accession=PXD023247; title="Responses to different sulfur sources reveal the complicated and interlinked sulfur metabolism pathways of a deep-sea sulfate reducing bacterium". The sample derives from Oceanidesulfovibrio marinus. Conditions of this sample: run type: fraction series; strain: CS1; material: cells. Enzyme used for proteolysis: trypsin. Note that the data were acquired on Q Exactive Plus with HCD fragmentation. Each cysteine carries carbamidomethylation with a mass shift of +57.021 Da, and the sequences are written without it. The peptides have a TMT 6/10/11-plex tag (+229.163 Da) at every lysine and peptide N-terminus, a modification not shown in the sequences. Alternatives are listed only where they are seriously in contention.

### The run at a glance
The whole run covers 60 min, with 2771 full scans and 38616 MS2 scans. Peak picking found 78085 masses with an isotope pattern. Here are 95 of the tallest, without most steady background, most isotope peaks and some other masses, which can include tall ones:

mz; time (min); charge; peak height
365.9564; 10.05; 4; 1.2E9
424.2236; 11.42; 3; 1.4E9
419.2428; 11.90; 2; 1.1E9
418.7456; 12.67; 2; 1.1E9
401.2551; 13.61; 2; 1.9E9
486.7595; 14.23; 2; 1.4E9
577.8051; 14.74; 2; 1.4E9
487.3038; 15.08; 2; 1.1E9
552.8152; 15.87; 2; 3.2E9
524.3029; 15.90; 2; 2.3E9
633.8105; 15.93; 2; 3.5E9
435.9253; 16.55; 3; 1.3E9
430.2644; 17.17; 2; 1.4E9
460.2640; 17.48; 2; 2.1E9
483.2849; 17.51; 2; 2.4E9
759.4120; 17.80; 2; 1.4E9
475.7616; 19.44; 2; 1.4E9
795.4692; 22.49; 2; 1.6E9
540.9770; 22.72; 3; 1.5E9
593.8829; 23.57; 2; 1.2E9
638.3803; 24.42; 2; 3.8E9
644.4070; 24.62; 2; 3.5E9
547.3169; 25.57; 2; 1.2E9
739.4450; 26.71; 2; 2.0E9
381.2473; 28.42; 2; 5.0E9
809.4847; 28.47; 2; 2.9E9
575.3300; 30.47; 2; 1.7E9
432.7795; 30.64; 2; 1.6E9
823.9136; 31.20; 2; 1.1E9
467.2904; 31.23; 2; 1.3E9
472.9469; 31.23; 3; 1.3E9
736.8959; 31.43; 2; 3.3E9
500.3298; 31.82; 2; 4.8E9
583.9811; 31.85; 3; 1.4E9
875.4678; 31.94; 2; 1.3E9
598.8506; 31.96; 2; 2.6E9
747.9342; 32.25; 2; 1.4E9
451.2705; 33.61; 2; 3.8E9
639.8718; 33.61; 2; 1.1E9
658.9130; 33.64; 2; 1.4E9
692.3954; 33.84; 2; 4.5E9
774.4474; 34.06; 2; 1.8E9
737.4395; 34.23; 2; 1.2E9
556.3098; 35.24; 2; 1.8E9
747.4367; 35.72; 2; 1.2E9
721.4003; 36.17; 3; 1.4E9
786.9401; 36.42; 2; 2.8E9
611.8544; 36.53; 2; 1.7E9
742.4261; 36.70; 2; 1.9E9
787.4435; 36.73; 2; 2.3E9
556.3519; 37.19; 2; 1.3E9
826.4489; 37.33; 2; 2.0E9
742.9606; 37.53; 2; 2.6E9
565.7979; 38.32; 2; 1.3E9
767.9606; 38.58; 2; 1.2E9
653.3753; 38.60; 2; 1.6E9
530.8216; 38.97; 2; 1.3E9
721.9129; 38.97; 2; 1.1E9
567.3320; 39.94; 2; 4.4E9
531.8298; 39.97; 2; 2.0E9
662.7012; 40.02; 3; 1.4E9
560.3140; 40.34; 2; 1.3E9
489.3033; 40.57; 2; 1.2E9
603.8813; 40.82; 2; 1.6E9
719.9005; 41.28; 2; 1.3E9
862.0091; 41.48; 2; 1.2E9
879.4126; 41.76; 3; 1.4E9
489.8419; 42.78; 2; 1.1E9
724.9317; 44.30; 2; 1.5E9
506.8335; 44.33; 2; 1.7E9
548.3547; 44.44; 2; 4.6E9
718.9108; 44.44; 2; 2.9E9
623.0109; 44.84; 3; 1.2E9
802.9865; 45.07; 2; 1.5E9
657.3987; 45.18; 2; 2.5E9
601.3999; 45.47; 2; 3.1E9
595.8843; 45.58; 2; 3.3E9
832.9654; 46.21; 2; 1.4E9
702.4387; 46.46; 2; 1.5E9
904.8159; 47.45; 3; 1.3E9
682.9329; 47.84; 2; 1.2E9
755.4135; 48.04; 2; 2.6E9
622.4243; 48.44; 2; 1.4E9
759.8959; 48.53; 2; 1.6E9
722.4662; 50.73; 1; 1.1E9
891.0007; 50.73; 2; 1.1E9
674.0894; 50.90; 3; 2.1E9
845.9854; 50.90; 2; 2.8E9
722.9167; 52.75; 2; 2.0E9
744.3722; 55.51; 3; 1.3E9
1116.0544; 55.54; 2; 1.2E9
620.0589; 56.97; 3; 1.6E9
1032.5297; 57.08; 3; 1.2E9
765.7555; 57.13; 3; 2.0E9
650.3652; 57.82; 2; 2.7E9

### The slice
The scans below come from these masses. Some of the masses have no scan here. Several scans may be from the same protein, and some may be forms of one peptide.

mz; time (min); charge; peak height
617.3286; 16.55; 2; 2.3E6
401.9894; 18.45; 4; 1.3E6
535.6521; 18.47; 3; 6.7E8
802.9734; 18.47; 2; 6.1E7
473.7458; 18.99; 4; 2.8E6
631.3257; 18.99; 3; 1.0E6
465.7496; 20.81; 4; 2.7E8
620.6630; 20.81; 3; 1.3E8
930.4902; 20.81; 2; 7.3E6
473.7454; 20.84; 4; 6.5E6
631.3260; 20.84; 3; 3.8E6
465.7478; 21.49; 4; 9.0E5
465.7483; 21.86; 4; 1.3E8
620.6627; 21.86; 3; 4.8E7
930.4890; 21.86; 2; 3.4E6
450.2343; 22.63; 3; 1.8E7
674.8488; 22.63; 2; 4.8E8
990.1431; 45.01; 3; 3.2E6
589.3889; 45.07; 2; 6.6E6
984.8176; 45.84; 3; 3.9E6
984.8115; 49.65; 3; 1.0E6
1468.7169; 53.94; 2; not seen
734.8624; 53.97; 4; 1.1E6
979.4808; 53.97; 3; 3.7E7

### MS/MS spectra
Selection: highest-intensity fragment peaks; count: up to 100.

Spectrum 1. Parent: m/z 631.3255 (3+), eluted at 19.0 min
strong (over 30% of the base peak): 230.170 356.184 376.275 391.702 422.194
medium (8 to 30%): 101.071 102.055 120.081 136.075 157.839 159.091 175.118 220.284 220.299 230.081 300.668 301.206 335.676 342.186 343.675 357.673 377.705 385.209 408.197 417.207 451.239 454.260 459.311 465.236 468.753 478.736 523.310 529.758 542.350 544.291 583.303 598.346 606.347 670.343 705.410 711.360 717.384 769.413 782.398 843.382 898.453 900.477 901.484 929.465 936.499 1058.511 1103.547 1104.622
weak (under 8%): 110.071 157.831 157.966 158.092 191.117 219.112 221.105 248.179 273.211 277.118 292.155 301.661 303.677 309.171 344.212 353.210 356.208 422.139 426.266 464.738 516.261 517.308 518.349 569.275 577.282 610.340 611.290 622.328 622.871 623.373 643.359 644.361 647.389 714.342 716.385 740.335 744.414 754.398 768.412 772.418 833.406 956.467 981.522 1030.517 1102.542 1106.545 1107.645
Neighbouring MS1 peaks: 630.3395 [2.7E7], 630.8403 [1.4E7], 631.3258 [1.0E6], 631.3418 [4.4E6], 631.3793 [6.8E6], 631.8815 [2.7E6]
Sequence: EW(diox)HELPANHTLQR (prob. 0.90)
From: Formate dehydrogenase (DQK91_15335, A0A6P1ZEJ8)
Peak identities:
Imm-Q	101.07
Imm-E	102.06
Imm-H	110.07
y1-NH3+	158.09
Imm-W	159.09
y1+	175.12
intact tag	230.17
b3++	357.67
b4++	422.19
y8++	468.75
b5++	478.74
y4+	517.31
b2+	577.28
b8-NH3++	611.29
b3+	714.34
y6+	768.41
b4+	843.38
y8+	936.50
b5+	956.47
b7-H2O+	1106.55

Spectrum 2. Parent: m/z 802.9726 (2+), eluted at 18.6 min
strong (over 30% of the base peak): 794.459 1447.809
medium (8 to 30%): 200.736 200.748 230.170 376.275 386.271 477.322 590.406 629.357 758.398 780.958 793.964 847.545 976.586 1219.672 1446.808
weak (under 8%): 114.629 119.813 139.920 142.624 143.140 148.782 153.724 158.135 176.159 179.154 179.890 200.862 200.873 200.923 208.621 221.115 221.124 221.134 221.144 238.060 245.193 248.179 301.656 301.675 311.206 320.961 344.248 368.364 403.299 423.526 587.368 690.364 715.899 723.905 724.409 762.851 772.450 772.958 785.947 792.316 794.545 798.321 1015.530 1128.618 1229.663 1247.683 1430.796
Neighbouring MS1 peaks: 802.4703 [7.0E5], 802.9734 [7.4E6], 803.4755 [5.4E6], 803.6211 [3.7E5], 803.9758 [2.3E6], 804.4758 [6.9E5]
Sequence: RNEETGVLTK (prob. 0.99)
From: Formate dehydrogenase (DQK91_15335, A0A6P1ZEJ8)
Peak identities:
intact tag	230.17
y1+	376.28
b1+	386.27
y2+	477.32
y3+	590.41
b3+	629.36
b4+	758.40
prec-H2O++	793.96
prec-NH3++	794.46
y6+	847.55
y7+	976.59
b7+	1015.53
b8+	1128.62
y9+	1219.67
b9+	1229.66

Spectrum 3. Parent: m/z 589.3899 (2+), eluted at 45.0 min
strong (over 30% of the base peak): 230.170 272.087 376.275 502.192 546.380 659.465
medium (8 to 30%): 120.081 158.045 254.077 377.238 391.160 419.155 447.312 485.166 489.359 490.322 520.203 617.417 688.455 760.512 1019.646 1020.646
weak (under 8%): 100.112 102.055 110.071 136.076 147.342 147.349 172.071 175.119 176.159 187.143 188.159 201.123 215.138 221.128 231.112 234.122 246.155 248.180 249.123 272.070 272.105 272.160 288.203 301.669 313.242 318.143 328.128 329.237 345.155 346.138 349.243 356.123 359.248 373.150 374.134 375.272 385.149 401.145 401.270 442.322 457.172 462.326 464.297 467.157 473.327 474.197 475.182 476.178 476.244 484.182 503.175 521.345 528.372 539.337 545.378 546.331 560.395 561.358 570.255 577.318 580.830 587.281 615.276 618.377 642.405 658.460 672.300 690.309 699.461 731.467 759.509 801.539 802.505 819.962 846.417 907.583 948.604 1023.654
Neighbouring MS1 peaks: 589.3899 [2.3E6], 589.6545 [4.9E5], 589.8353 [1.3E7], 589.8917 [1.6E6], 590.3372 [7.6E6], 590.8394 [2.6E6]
Sequence: FLAGLAK (prob. 0.98)
From: Formate dehydrogenase (DQK91_15335, A0A6P1ZEJ8)
Peak identities:
Imm-F	120.08
intact tag	230.17
a1+	349.24
y1-NH3+	359.25
y1+	376.28
b1+	377.24
y6++	401.27
y2+	447.31
a2+	462.33
b2+	490.32
y3+	560.40
b3+	561.36
y4+	617.42
b4+	618.38
y5+	688.46
b5+	731.47
y6+	801.54
b6+	802.51

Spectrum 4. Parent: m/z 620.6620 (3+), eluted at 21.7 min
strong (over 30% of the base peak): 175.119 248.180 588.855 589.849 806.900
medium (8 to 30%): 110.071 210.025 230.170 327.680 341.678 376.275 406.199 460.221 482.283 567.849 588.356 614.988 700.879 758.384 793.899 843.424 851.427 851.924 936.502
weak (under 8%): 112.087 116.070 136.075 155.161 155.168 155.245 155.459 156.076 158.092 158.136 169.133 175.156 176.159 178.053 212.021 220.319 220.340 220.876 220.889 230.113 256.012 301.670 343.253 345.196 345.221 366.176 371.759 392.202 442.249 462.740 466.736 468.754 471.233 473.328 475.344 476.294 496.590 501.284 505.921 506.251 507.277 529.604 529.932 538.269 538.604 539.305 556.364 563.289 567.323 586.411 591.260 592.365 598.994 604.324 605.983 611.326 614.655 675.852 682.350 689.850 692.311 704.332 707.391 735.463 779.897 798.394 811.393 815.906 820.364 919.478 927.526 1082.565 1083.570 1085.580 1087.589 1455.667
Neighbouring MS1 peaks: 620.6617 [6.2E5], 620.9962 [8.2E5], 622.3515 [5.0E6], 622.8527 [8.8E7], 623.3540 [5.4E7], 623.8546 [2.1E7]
Compared with scan 1, the neutral mass is about 31.99 Da lighter. Shared peaks include that scan's y1+, y8+ and y8++. Moved by the same mass, divided by the ion's charge: that scan's b3+ to 682.35, b3++ to 341.68, b4+ to 811.39, b4++ to 406.20, b5++ to 462.74.
Sequence: EWHELPANHTLQR (prob. 0.75)
From: Formate dehydrogenase (DQK91_15335, A0A6P1ZEJ8), if the peptide is right
Peak identities:
Imm-H	110.07
Imm-R-NH3	112.09
y1-NH3+	158.09
y1+	175.12
intact tag	230.17
b3++	341.68
b4++	406.20
b5++	462.74
y8++	468.75
prec-H2O+++	614.66
prec-NH3+++	614.99
b3+	682.35
b4+	811.39
b12++	843.42
y8-NH3+	919.48
y8+	936.50

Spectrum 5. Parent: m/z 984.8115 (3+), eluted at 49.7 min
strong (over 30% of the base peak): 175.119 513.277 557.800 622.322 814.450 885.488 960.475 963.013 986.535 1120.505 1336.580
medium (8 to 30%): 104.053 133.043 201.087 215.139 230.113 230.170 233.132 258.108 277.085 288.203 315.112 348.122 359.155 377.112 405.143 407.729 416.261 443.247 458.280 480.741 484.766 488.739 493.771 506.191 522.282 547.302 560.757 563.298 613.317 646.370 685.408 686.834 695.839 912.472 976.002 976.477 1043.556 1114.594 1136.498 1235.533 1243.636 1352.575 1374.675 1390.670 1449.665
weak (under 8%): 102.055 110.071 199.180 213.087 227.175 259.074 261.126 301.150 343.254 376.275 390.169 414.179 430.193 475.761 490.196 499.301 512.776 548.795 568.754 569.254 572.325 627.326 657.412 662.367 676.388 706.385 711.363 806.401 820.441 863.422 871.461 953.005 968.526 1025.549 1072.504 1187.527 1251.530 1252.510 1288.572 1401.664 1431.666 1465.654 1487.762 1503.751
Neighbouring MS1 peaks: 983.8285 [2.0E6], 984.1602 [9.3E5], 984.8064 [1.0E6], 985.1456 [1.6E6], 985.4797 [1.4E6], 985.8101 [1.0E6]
Sequence: LDNIEATGAEM(ox)IITDCPGCVMQIR (prob. 0.99)
From: 4Fe-4S dicluster domain-containing protein (E8L03_10985, A0ABX6NFS2)
Peak identities:
Imm-E	102.06
Imm-M	104.05
Imm-C(cam)	133.04
y1+	175.12
internal II-CO	199.18
internal EA	201.09
internal IT	215.14
internal II	227.18
internal ATG	230.11
intact tag	230.17
internal M(ox)I-CO	233.13
internal GAE	258.11
internal EM(ox)-H2O	259.07
internal M(ox)I	261.13
internal EM(ox)	277.09
y2+	288.20
internal ATGA	301.15
internal CPG	315.11
b1+	343.25
internal AEM(ox)	348.12
internal EATG	359.16
internal TDC	377.11
internal EM(ox)I	390.17
internal GAEM(ox)	405.14
internal PGCV	414.18
y3+	416.26
internal IITD	443.25
b2+	458.28
y8++	480.74
internal ITDC	490.20
y4+	547.30
y9++	560.76
b3+	572.33
y5+	646.37
a4+	657.41
b4+	685.41
y6+	806.40
b5+	814.45
y7+	863.42
b6+	885.49
y8+	960.48
b7-H2O+	968.53
b7+	986.54
b8-H2O+	1025.55
b8+	1043.56
b9+	1114.59
y9+	1120.51
y10+	1235.53
b10+	1243.64
y11+	1336.58
b11+	1390.67
y12-H2O+	1431.67
y12+	1449.67
b12+	1503.75

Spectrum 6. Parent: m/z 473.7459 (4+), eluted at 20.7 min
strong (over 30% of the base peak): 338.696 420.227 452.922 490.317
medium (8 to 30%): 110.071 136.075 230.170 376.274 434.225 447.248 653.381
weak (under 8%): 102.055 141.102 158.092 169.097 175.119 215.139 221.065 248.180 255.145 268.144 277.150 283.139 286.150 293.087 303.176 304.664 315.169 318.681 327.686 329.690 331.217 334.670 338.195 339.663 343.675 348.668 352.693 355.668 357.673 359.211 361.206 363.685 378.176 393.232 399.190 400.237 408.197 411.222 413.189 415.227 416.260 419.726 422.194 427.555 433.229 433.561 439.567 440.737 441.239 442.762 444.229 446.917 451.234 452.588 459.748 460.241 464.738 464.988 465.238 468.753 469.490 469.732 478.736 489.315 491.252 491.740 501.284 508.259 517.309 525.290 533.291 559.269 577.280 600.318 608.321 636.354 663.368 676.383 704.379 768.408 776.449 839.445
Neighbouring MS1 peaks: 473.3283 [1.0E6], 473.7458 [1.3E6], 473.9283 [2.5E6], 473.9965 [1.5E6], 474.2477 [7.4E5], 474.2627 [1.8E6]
Same neutral mass as scan 1, at another charge, but 2 min later. Recurring here: scan 1's b2+, b3++, b4++, b5++, y1+, y4+, y6+ and y8++.
Sequence: EW(diox)HELPANHTLQR (prob. 0.90)
From: Formate dehydrogenase (DQK91_15335, A0A6P1ZEJ8)
Peak identities:
Imm-E	102.06
Imm-H	110.07
y1-NH3+	158.09
y1+	175.12
intact tag	230.17
internal PAN	283.14
y2-NH3+	286.15
y2+	303.18
y5-H2O++	318.68
y5++	327.69
a1+	331.22
b3-H2O++	348.67
b3++	357.67
b1+	359.21
y7-H2O++	411.22
b4-H2O++	413.19
y3+	416.26
y7++	420.23
b4++	422.19
y8-H2O++	459.75
y8-NH3++	460.24
y8++	468.75
prec-NH3++++	469.49
b5-H2O++	469.73
b5++	478.74
y4+	517.31
y9++	525.29
b2-H2O+	559.27
b2+	577.28
y5-H2O+	636.35
y6+	768.41
y7+	839.45

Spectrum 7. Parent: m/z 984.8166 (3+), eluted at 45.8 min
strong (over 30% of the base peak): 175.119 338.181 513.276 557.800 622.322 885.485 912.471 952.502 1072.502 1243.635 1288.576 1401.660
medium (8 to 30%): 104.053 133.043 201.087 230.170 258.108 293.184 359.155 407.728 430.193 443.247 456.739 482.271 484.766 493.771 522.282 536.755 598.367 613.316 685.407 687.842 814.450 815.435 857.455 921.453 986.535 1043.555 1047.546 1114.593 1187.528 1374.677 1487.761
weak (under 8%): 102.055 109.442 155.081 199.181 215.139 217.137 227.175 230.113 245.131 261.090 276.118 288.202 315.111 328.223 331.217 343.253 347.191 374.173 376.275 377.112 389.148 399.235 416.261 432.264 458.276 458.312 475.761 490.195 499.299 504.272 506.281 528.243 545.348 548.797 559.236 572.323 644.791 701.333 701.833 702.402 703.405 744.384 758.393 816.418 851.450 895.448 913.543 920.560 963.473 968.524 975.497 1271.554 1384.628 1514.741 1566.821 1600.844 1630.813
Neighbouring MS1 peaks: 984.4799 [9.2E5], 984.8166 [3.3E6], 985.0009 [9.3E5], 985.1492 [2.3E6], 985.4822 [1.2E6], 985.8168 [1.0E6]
Same precursor as scan 5, but 4 min earlier. A modification may sit on another residue here, which would move the fragments between the two sites. Shared peaks include that scan's b6+, b7+, b8+, b9+, b10+, y1+, y2+ and y3+.
Sequence: LDNIEATGAEMIITDCPGCVM(ox)QIR (prob. 0.90)
From: 4Fe-4S dicluster domain-containing protein (E8L03_10985, A0ABX6NFS2)
Peak identities:
Imm-E	102.06
Imm-M	104.05
Imm-C(cam)	133.04
y1+	175.12
internal ATG	230.11
intact tag	230.17
internal GAE	258.11
y2+	288.20
internal CPG	315.11
internal IIT	328.22
b1+	343.25
internal EATG	359.16
internal EMI	374.17
internal TDC	377.11
internal GAEM	389.15
y3-NH3+	399.24
y3+	416.26
internal IITD	443.25
b2+	458.28
internal ITDC	490.20
y4-CH4SO+	499.30
b3+	572.32
y5-CH4SO+	598.37
b4+	685.41
y6-CH4SO+	758.39
b5+	814.45
b6+	885.49
y8-CH4SO+	912.47
prec-CH4SO+++	963.47
b7-H2O+	968.52
b7+	986.54
b8+	1043.56
y9-CH4SO+	1072.50
b9+	1114.59
y10-CH4SO+	1187.53
b10+	1243.64
y11-CH4SO+	1288.58
b11+	1374.68
y12-CH4SO+	1401.66
b12+	1487.76
y13-CH4SO+	1514.74
b13+	1600.84

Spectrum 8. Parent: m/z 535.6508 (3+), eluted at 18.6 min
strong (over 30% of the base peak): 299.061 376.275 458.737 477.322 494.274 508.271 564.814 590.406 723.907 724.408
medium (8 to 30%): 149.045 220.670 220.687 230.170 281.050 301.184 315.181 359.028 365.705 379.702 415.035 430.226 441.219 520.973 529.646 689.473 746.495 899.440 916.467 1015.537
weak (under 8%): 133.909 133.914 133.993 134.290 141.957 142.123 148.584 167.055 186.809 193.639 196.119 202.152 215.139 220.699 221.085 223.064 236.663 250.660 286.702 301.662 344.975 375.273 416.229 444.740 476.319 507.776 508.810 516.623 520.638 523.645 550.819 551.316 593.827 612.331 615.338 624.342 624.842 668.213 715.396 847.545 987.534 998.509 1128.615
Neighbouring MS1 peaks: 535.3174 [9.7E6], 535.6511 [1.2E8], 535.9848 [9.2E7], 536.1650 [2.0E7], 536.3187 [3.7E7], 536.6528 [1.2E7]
Same neutral mass as scan 2, at another charge and at about the same time. The peaks in common include that scan's b7+, b8+, y1+, y2+, y3+ and y6+.
Sequence: RNEETGVLTK (prob. 0.99)
From: Formate dehydrogenase (DQK91_15335, A0A6P1ZEJ8)
Peak identities:
b1++	193.64
internal LT	215.14
intact tag	230.17
b2++	250.66
y3-H2O++	286.70
b3++	315.18
y1+	376.28
b4++	379.70
b5++	430.23
b6++	458.74
y2+	477.32
b7++	508.27
prec-H2O+++	529.65
b8++	564.81
y3+	590.41
b3-NH3+	612.33
b9++	615.34
y4+	689.47
y5+	746.50
y6+	847.55
b6-NH3+	899.44
b6+	916.47
a7+	987.53
b7-NH3+	998.51
b7+	1015.54
b8+	1128.62

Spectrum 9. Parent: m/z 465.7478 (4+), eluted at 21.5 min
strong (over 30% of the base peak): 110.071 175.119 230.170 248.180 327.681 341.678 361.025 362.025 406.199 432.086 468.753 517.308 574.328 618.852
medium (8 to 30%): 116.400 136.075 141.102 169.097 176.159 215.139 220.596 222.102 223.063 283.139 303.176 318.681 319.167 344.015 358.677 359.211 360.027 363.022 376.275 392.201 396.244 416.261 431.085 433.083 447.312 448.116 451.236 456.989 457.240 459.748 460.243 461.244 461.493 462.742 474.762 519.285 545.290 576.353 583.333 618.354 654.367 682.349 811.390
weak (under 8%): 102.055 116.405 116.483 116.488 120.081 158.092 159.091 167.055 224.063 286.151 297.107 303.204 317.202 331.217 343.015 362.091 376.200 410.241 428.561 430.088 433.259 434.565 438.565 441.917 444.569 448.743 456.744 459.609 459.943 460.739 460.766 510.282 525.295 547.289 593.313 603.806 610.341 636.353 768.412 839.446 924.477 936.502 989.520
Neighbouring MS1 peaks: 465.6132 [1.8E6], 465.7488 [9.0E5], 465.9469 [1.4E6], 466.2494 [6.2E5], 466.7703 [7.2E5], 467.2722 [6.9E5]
Relative to scan 6, this peptide measures about 31.99 Da lighter. Shared peaks include scan 6's y1+, y2+, y3+, y4+, y6+, y7+, y8++ and y9++. Moved by the same mass, divided by the ion's charge: that scan's b2+ to 545.29, b3++ to 341.68, b4++ to 406.20, b5++ to 462.74.
Sequence: EWHELPANHTLQR (prob. 0.99)
From: Formate dehydrogenase (DQK91_15335, A0A6P1ZEJ8)
Peak identities:
Imm-E	102.06
Imm-H	110.07
y1-NH3+	158.09
Imm-W	159.09
y1+	175.12
intact tag	230.17
internal PAN	283.14
y2-NH3+	286.15
y2+	303.18
y5-H2O++	318.68
a1+	331.22
b3++	341.68
b1+	359.21
b4++	406.20
y3+	416.26
y8-H2O++	459.75
y8-NH3++	460.24
prec-H2O++++	461.24
prec-NH3++++	461.49
b5++	462.74
y8++	468.75
y4+	517.31
y9++	525.30
b2+	545.29
b8++	603.81
y5-H2O+	636.35
y5+	654.37
b3+	682.35
y6+	768.41
b4+	811.39
y7+	839.45
b5+	924.48
y8+	936.50

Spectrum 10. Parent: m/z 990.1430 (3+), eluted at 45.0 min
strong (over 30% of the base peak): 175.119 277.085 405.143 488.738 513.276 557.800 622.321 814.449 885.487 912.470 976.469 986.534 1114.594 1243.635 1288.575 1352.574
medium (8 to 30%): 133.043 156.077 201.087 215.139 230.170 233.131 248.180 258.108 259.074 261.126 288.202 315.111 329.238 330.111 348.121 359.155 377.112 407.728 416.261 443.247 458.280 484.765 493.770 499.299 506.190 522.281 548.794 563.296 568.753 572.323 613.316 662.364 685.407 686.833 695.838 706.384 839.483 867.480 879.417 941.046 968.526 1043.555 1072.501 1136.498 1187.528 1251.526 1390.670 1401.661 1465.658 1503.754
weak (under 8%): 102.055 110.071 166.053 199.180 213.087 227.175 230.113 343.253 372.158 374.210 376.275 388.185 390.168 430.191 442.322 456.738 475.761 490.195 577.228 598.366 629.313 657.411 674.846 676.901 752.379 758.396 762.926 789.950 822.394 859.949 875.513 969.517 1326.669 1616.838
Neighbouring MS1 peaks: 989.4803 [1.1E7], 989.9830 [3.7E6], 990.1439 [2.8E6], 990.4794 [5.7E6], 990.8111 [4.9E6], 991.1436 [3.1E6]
Compared with scan 7, this peptide measures about 15.98 Da heavier. The peaks in common include that scan's b6+, b7+, b8+, b9+, b10+, y1+, y2+ and y3+. Moved by the same mass: scan 7's b11+ to 1390.67, b12+ to 1503.75, b13+ to 1616.84.
Sequence: LDNIEATGAEM(ox)IITDCPGCVM(ox)QIR (prob. 0.99)
From: 4Fe-4S dicluster domain-containing protein (E8L03_10985, A0ABX6NFS2)
Peak identities:
Imm-E	102.06
Imm-C(cam)	133.04
y1+	175.12
internal II-CO	199.18
internal EA	201.09
internal IT	215.14
internal II	227.18
internal ATG	230.11
intact tag	230.17
internal M(ox)I-CO	233.13
internal GAE	258.11
internal EM(ox)-H2O	259.07
internal M(ox)I	261.13
internal EM(ox)	277.09
y2+	288.20
internal CPG	315.11
internal AEM(ox)-H2O	330.11
b1+	343.25
internal AEM(ox)	348.12
internal EATG	359.16
internal EM(ox)I-H2O	372.16
internal M(ox)II	374.21
internal TDC	377.11
internal EM(ox)I	390.17
internal GAEM(ox)	405.14
y3+	416.26
internal IITD	443.25
y8-CH4SO++	456.74
b2+	458.28
y8++	488.74
internal ITDC	490.20
y4-CH4SO+	499.30
y4+	563.30
y9++	568.75
b3+	572.32
y5-CH4SO+	598.37
a4+	657.41
y5+	662.36
b4+	685.41
y6-CH4SO+	758.40
b5+	814.45
y6+	822.39
b6-H2O+	867.48
y7+	879.42
b6+	885.49
y8-CH4SO+	912.47
b7-H2O+	968.53
y8+	976.47
b7+	986.53
b8+	1043.56
y9-CH4SO+	1072.50
b9+	1114.59
y9+	1136.50
y10-CH4SO+	1187.53
b10+	1243.64
y10+	1251.53
y11-CH4SO+	1288.58
b11-CH4SO+	1326.67
y11+	1352.57
b11+	1390.67
y12-CH4SO+	1401.66
y12+	1465.66
b12+	1503.75
b13+	1616.84

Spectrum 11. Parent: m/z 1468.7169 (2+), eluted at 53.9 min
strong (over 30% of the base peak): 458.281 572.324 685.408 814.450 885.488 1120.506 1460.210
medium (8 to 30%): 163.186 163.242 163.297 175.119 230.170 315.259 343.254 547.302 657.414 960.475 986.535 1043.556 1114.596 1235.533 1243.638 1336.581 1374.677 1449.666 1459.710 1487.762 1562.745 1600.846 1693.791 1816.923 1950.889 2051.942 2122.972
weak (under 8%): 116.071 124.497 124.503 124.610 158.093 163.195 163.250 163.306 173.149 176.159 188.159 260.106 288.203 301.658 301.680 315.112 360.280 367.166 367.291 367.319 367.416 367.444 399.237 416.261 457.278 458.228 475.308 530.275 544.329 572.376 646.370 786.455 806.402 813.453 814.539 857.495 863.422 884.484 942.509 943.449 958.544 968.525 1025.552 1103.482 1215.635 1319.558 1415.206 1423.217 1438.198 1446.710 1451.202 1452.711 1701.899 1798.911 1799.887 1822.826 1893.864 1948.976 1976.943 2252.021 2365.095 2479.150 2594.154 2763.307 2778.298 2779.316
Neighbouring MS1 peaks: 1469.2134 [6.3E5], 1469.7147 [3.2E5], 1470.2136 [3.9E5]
Against scan 5, the neutral mass is about 15.99 Da lighter. Shared peaks include scan 5's y5+, y6+, y7+, y8+, y9+, y10+, y11+ and y12+. Shifted by that mass: that scan's b11+ to 1374.68, b12+ to 1487.76.
Sequence: LDNIEATGAEMIITDCPGCVMQIR (prob. 0.99)
From: 4Fe-4S dicluster domain-containing protein (E8L03_10985, A0ABX6NFS2)
Peak identities:
y1-NH3+	158.09
y1+	175.12
intact tag	230.17
internal CV	260.11
y2+	288.20
internal CPG	315.11
a1+	315.26
b1+	343.25
y3-NH3+	399.24
y3+	416.26
b2+	458.28
y4-NH3+	530.28
a3+	544.33
y4+	547.30
b3+	572.32
y5+	646.37
a4+	657.41
b4+	685.41
a5+	786.46
y6+	806.40
b5+	814.45
a6+	857.50
y7+	863.42
b6+	885.49
y8-NH3+	943.45
a7+	958.54
y8+	960.48
b7-H2O+	968.53
b7+	986.54
b8-H2O+	1025.55
b8+	1043.56
y9-NH3+	1103.48
b9+	1114.60
y9+	1120.51
a10+	1215.64
y10+	1235.53
b10+	1243.64
y11-NH3+	1319.56
y11+	1336.58
b11+	1374.68
y12+	1449.67
prec-H2O++	1459.71
prec-NH3++	1460.21
b12+	1487.76
y13+	1562.75
b13+	1600.85
y14+	1693.79
b14+	1701.90
b15-H2O+	1798.91
b15-NH3+	1799.89
b15+	1816.92
y15+	1822.83
y16+	1893.86
y17+	1950.89
b16+	1976.94
y18+	2051.94
y19+	2122.97
y20+	2252.02
y21+	2365.10
y22+	2479.15
y23+	2594.15

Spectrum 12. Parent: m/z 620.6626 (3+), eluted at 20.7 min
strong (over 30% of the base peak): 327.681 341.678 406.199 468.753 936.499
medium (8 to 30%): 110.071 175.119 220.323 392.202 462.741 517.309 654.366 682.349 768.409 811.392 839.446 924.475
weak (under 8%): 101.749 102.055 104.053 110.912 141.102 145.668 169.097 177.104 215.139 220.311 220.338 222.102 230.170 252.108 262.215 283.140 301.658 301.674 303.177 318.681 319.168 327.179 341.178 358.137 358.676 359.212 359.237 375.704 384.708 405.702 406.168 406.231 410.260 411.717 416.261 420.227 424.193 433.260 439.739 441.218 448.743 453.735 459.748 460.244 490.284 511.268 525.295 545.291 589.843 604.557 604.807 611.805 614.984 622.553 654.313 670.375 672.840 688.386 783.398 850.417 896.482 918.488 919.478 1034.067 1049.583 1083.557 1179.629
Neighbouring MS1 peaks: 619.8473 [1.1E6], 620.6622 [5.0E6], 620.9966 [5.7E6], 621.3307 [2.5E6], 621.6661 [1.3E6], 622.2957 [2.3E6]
Same neutral mass as scan 9, at another charge. The peaks in common include scan 9's y3+, y4+, y5+, y6+, y7+, y8+, y8++ and y9++.
Sequence: EWHELPANHTLQR (prob. 0.99)
From: Formate dehydrogenase (DQK91_15335, A0A6P1ZEJ8)
Peak identities:
Imm-E	102.06
Imm-H	110.07
internal PA-CO	141.10
internal PA	169.10
y1+	175.12
internal TL	215.14
intact tag	230.17
internal NH	252.11
internal PAN	283.14
y2+	303.18
y5-H2O++	318.68
b3++	341.68
b1+	359.21
y6-H2O++	375.70
y6++	384.71
b4++	406.20
y7-NH3++	411.72
y3+	416.26
y7++	420.23
internal ANHT	424.19
b5-H2O++	453.74
y8-H2O++	459.75
y8-NH3++	460.24
b5++	462.74
y8++	468.75
b6++	511.27
y4+	517.31
y9++	525.30
b2+	545.29
prec-NH3+++	614.98
y5+	654.37
b3+	682.35
y6+	768.41
a4+	783.40
b4+	811.39
y7+	839.45
a5+	896.48
y8-H2O+	918.49
y8-NH3+	919.48
b5+	924.48
y8+	936.50
y9+	1049.58

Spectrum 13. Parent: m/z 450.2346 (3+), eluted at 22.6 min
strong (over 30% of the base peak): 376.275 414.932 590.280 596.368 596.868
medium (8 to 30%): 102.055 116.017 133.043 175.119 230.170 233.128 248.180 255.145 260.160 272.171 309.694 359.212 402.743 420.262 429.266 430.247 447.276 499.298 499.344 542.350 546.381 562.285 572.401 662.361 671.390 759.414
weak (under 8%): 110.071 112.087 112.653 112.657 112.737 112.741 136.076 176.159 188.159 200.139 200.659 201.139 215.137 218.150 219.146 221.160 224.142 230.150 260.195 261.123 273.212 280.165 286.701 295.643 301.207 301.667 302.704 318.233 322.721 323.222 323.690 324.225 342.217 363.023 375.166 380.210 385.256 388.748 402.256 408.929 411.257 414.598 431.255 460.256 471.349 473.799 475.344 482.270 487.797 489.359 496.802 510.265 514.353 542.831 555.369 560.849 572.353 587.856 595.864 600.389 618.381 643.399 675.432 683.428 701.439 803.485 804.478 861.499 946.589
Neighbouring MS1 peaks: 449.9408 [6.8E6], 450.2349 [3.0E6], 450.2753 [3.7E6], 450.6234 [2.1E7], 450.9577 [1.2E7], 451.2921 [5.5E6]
Sequence: EACPYNIPR (prob. 0.99)
From: Formate dehydrogenase (DQK91_15335, A0A6P1ZEJ8)
Peak identities:
Imm-E	102.06
Imm-R-NH3	112.09
Imm-C(cam)	133.04
Imm-Y	136.08
y1+	175.12
intact tag	230.17
y2-NH3+	255.15
y2+	272.17
b1+	359.21
internal PYN	375.17
y6++	380.21
y3+	385.26
a2+	402.26
b2+	430.25
y4-NH3+	482.27
y4+	499.30
a3+	562.29
b3+	590.28
y5+	662.36
y6+	759.41

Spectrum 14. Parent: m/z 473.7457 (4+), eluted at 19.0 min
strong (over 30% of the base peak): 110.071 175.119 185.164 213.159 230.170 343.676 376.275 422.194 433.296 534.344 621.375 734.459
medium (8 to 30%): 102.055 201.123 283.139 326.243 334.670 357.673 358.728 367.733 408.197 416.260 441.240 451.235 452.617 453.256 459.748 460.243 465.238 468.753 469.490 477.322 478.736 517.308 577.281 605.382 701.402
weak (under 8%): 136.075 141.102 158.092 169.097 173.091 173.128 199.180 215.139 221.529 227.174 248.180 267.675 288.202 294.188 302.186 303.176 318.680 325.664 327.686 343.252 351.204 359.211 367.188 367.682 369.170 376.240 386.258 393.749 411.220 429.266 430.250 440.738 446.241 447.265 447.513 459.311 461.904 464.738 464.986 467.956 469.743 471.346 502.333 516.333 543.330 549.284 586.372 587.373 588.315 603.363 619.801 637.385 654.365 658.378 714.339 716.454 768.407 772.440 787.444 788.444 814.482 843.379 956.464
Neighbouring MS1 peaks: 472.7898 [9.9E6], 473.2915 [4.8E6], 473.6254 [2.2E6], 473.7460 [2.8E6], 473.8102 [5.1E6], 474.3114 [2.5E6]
Same precursor as scan 6, but 2 min earlier. The peaks in common include that scan's b5++, y1+, y2+, y3+, y4+, y5++, y6+ and y8++.
Sequence: EW(diox)HELPANHTLQR (prob. 0.90)
From: Formate dehydrogenase (DQK91_15335, A0A6P1ZEJ8)
Peak identities:
Imm-E	102.06
Imm-H	110.07
y1-NH3+	158.09
y1+	175.12
intact tag	230.17
internal PAN	283.14
y2+	303.18
y5-H2O++	318.68
y5++	327.69
b3++	357.67
b1+	359.21
y7-H2O++	411.22
y3+	416.26
b4++	422.19
y8-H2O++	459.75
y8-NH3++	460.24
y8++	468.75
prec-NH3++++	469.49
prec-NH3++++ iso1	469.74
b5++	478.74
y4+	517.31
a2+	549.28
b2+	577.28
b8++	619.80
y5+	654.37
b3+	714.34
y6+	768.41
b4+	843.38
b5+	956.46

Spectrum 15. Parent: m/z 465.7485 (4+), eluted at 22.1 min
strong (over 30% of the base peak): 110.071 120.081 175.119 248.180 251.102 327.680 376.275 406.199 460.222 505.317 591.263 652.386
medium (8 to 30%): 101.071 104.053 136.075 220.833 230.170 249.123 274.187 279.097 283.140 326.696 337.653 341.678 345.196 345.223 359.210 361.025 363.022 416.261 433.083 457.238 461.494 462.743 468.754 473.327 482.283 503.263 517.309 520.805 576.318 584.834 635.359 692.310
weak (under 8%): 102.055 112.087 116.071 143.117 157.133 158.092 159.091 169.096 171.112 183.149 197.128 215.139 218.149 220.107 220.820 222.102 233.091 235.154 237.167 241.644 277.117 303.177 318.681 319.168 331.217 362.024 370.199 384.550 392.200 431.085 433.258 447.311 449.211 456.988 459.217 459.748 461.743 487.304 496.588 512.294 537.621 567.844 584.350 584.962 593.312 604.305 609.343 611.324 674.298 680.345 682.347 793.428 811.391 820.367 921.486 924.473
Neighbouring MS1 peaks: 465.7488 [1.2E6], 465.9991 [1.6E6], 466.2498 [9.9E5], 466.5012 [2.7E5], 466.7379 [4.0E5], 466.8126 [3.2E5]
The same neutral mass as scan 12, at another charge. Shared peaks include that scan's b4++, b5+, b5++, y1+, y2+, y3+, y4+ and y8++.
Sequence: EWHELPANHTLQR (prob. 0.99)
From: Formate dehydrogenase (DQK91_15335, A0A6P1ZEJ8)
Peak identities:
Imm-Q	101.07
Imm-E	102.06
Imm-H	110.07
Imm-R-NH3	112.09
y1-NH3+	158.09
Imm-W	159.09
y1+	175.12
intact tag	230.17
y2+	303.18
y5-H2O++	318.68
a1+	331.22
b3++	341.68
b1+	359.21
b4++	406.20
y3+	416.26
y8-H2O++	459.75
prec-NH3++++	461.49
prec-NH3++++ iso1	461.74
b5++	462.74
y8++	468.75
y4+	517.31
b3+	682.35
b4+	811.39
b5+	924.47

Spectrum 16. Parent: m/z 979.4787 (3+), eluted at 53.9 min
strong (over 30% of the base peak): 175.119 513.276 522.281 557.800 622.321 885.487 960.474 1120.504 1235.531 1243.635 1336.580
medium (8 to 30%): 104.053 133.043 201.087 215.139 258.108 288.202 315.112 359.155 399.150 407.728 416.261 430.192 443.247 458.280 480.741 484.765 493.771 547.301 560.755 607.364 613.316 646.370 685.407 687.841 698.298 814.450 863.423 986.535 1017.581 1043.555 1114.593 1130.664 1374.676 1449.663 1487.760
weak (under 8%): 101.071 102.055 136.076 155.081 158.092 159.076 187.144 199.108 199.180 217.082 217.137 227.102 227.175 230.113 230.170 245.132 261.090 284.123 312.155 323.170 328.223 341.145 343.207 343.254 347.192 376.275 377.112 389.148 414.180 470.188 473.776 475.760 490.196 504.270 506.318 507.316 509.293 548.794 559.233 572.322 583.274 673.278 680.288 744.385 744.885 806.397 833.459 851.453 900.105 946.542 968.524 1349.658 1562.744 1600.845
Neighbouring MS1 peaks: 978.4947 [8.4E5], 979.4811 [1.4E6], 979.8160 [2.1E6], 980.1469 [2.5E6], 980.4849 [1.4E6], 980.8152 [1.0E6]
Same neutral mass as scan 11, in a different charge state and at about the same time. Shared peaks include scan 11's y6+, y7+, y8+, y9+, y10+, y11+, y12+ and y13+.
Sequence: LDNIEATGAEMIITDCPGCVMQIR (prob. 0.99)
From: 4Fe-4S dicluster domain-containing protein (E8L03_10985, A0ABX6NFS2)
Peak identities:
Imm-Q	101.07
Imm-E	102.06
Imm-M	104.05
Imm-C(cam)	133.04
internal PG	155.08
y1-NH3+	158.09
internal TG	159.08
y1+	175.12
internal IT-CO	187.14
internal II-CO	199.18
internal EA	201.09
internal IT	215.14
internal TD	217.08
internal MI-CO	217.14
internal II	227.18
internal ATG	230.11
intact tag	230.17
internal MI	245.13
internal GAE	258.11
internal EM	261.09
y2+	288.20
internal CPG	315.11
internal IIT	328.22
b1+	343.25
internal EATG	359.16
internal TDC	377.11
internal GAEM	389.15
internal PGCV	414.18
y3+	416.26
internal IITD	443.25
b2+	458.28
y8++	480.74
internal ITDC	490.20
y4+	547.30
y9++	560.76
b3+	572.32
y5+	646.37
internal PGCVMQ	673.28
b4+	685.41
y6+	806.40
b5+	814.45
y7+	863.42
b6+	885.49
y8+	960.47
b7-H2O+	968.52
b7+	986.54
b8+	1043.56
b9+	1114.59
y9+	1120.50
y10+	1235.53
b10+	1243.64
y11+	1336.58
b11+	1374.68
y12+	1449.66
b12+	1487.76
y13+	1562.74
b13+	1600.85

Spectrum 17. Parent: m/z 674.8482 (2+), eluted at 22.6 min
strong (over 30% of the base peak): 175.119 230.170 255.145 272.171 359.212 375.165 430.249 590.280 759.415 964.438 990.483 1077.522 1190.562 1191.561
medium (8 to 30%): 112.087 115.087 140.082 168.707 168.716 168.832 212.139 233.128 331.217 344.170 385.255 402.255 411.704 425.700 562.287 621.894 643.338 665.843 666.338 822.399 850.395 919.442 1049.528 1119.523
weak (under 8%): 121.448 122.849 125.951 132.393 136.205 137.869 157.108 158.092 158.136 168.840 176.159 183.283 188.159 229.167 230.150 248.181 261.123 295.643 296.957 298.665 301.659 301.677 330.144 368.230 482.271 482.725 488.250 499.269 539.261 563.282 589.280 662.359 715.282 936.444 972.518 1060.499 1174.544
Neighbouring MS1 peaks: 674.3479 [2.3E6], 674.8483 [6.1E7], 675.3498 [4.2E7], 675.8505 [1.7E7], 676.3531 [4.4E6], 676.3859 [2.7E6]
Same neutral mass as scan 13, at another charge and at about the same time. The peaks in common include scan 13's b1+, b2+, b3+, y1+, y2+, y3+, y5+ and y6+.
Sequence: EACPYNIPR (prob. 0.99)
From: Formate dehydrogenase (DQK91_15335, A0A6P1ZEJ8)
Peak identities:
Imm-R-NH3	112.09
y1-H2O+	157.11
y1-NH3+	158.09
y1+	175.12
intact tag	230.17
internal PY-CO	233.13
y2-NH3+	255.15
internal PY	261.12
y2+	272.17
a1+	331.22
b1+	359.21
y3-NH3+	368.23
internal PYN	375.17
y3+	385.26
a2+	402.26
b2+	430.25
y4-NH3+	482.27
internal PYNI	488.25
a3+	562.29
b3+	590.28
y5+	662.36
prec-H2O++	665.84
prec-NH3++	666.34
y6+	759.42
a5+	822.40
b5+	850.40
y7+	919.44
a6+	936.44
b6+	964.44
y8+	990.48
a7+	1049.53
b7-NH3+	1060.50
b7+	1077.52

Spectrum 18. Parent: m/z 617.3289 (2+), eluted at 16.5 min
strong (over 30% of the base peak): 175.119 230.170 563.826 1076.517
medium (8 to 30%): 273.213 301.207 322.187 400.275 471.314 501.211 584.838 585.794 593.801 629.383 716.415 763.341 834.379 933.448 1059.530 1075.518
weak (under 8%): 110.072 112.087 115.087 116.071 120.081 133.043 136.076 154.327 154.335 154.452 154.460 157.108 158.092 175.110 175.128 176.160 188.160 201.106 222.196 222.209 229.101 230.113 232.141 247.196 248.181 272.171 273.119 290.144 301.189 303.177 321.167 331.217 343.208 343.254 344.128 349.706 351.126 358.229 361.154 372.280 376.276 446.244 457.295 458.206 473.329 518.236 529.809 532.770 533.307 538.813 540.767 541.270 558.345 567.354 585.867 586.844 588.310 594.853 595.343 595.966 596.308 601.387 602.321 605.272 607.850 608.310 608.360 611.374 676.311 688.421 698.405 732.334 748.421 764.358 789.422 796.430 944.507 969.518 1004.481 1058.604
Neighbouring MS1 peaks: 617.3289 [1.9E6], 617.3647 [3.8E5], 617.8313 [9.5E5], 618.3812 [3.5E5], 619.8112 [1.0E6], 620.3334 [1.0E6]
Sequence: AVASASPMDR (prob. 0.99)
From: Formate dehydrogenase (DQK91_15335, A0A6P1ZEJ8)
Peak identities:
Imm-R-NH3	112.09
y1-H2O+	157.11
y1-NH3+	158.09
y1+	175.12
internal PM-CO	201.11
internal PM	229.10
internal ASA	230.11
intact tag	230.17
y2-NH3+	273.12
a1+	273.21
y2+	290.14
b1+	301.21
internal PMD	344.13
a2+	372.28
b2+	400.28
b3+	471.31
y4-NH3+	501.21
y4+	518.24
b4+	558.35
a5+	601.39
y5+	605.27
b5-H2O+	611.37
b5+	629.38
y6+	676.31
a6+	688.42
b6-H2O+	698.41
b6+	716.42
y7+	763.34
y8+	834.38
y9+	933.45
b8+	944.51
b9+	1059.53

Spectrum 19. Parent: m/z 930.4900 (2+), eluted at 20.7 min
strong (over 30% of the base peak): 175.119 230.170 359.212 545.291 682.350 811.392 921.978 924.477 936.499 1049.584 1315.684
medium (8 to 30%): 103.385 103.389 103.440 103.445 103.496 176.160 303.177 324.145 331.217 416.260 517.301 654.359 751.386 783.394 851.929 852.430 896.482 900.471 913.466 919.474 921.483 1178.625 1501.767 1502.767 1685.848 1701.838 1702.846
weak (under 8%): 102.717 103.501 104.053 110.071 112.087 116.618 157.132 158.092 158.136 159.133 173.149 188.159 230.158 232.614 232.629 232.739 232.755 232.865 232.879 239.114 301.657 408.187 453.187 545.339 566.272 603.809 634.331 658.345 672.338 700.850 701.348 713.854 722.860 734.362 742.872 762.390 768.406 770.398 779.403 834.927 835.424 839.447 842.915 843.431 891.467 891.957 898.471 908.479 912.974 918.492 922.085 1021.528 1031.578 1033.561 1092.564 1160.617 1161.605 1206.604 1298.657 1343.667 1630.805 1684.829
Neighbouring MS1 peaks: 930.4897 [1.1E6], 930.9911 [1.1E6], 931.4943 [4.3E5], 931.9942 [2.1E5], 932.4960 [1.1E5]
Same neutral mass as scan 12, in a different charge state and at about the same time. Recurring here: that scan's b5+, y1+, y2+, y3+, y6+, y7+, y8+ and y9+.
Sequence: EWHELPANHTLQR (prob. 0.99)
From: Formate dehydrogenase (DQK91_15335, A0A6P1ZEJ8)
Peak identities:
Imm-H	110.07
Imm-R-NH3	112.09
y1-NH3+	158.09
y1+	175.12
intact tag	230.17
internal HT	239.11
y2+	303.18
internal WH	324.15
a1+	331.22
b1+	359.21
y3+	416.26
internal WHE	453.19
b2+	545.29
internal WHEL	566.27
b8++	603.81
internal PANHTL	634.33
y11++	658.35
b9++	672.34
b3+	682.35
b10-H2O++	713.85
b10++	722.86
y12-NH3++	742.87
y12++	751.39
y6+	768.41
b11-H2O++	770.40
b11++	779.40
a4+	783.39
b4+	811.39
b12-NH3++	834.93
b12-NH3++ iso1	835.42
y7+	839.45
b12++	843.43
a5+	896.48
y8-H2O+	918.49
y8-NH3+	919.47
prec-H2O++	921.48
prec-NH3++	921.98
b5+	924.48
y8+	936.50
b6+	1021.53
y9-H2O+	1031.58
y9+	1049.58
b7+	1092.56
y10-H2O+	1160.62
y10-NH3+	1161.61
y10+	1178.63
b8+	1206.60
y11-NH3+	1298.66
y11+	1315.68
b9+	1343.67
y12+	1501.77
y12+ iso1	1502.77
b12+	1685.85

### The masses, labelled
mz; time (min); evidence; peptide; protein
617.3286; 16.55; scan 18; AVASASPMDR; Formate dehydrogenase (A0A6P1ZEJ8)
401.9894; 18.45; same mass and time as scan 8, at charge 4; RNEETGVLTK; Formate dehydrogenase (A0A6P1ZEJ8)
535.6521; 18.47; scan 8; RNEETGVLTK; Formate dehydrogenase (A0A6P1ZEJ8)
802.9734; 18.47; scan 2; RNEETGVLTK; Formate dehydrogenase (A0A6P1ZEJ8)
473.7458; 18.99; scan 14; EW(diox)HELPANHTLQR; Formate dehydrogenase (A0A6P1ZEJ8)
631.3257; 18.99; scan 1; EW(diox)HELPANHTLQR; Formate dehydrogenase (A0A6P1ZEJ8)
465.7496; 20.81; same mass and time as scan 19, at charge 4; EWHELPANHTLQR; Formate dehydrogenase (A0A6P1ZEJ8)
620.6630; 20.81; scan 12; EWHELPANHTLQR; Formate dehydrogenase (A0A6P1ZEJ8)
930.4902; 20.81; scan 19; EWHELPANHTLQR; Formate dehydrogenase (A0A6P1ZEJ8)
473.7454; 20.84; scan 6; EW(diox)HELPANHTLQR; Formate dehydrogenase (A0A6P1ZEJ8)
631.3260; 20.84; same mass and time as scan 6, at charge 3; EW(diox)HELPANHTLQR; Formate dehydrogenase (A0A6P1ZEJ8)
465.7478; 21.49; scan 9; EWHELPANHTLQR; Formate dehydrogenase (A0A6P1ZEJ8)
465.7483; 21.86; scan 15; EWHELPANHTLQR; Formate dehydrogenase (A0A6P1ZEJ8)
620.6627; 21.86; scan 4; EWHELPANHTLQR (uncertain); Formate dehydrogenase (A0A6P1ZEJ8), if the peptide is right
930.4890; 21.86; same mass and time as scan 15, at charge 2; EWHELPANHTLQR; Formate dehydrogenase (A0A6P1ZEJ8)
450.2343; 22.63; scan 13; EACPYNIPR; Formate dehydrogenase (A0A6P1ZEJ8)
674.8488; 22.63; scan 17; EACPYNIPR; Formate dehydrogenase (A0A6P1ZEJ8)
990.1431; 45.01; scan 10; LDNIEATGAEM(ox)IITDCPGCVM(ox)QIR; 4Fe-4S dicluster domain-containing protein (A0ABX6NFS2)
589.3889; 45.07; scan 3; FLAGLAK; Formate dehydrogenase (A0A6P1ZEJ8)
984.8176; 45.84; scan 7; LDNIEATGAEMIITDCPGCVM(ox)QIR; 4Fe-4S dicluster domain-containing protein (A0ABX6NFS2)
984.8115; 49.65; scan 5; LDNIEATGAEM(ox)IITDCPGCVMQIR; 4Fe-4S dicluster domain-containing protein (A0ABX6NFS2)
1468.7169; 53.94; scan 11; LDNIEATGAEMIITDCPGCVMQIR; 4Fe-4S dicluster domain-containing protein (A0ABX6NFS2)
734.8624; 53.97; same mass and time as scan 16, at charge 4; LDNIEATGAEMIITDCPGCVMQIR; 4Fe-4S dicluster domain-containing protein (A0ABX6NFS2)
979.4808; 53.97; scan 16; LDNIEATGAEMIITDCPGCVMQIR; 4Fe-4S dicluster domain-containing protein (A0ABX6NFS2)

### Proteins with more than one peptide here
- Scans 1, 2, 3, 6, 8, 9, 12, 13, 14, 15, 17, 18 and 19: 5 peptides of Formate dehydrogenase (DQK91_15335, A0A6P1ZEJ8). These scans cover residues 24-36, 122-140, 216-225 and 228-234 of its 244 residues. Scan 4 may belong here too.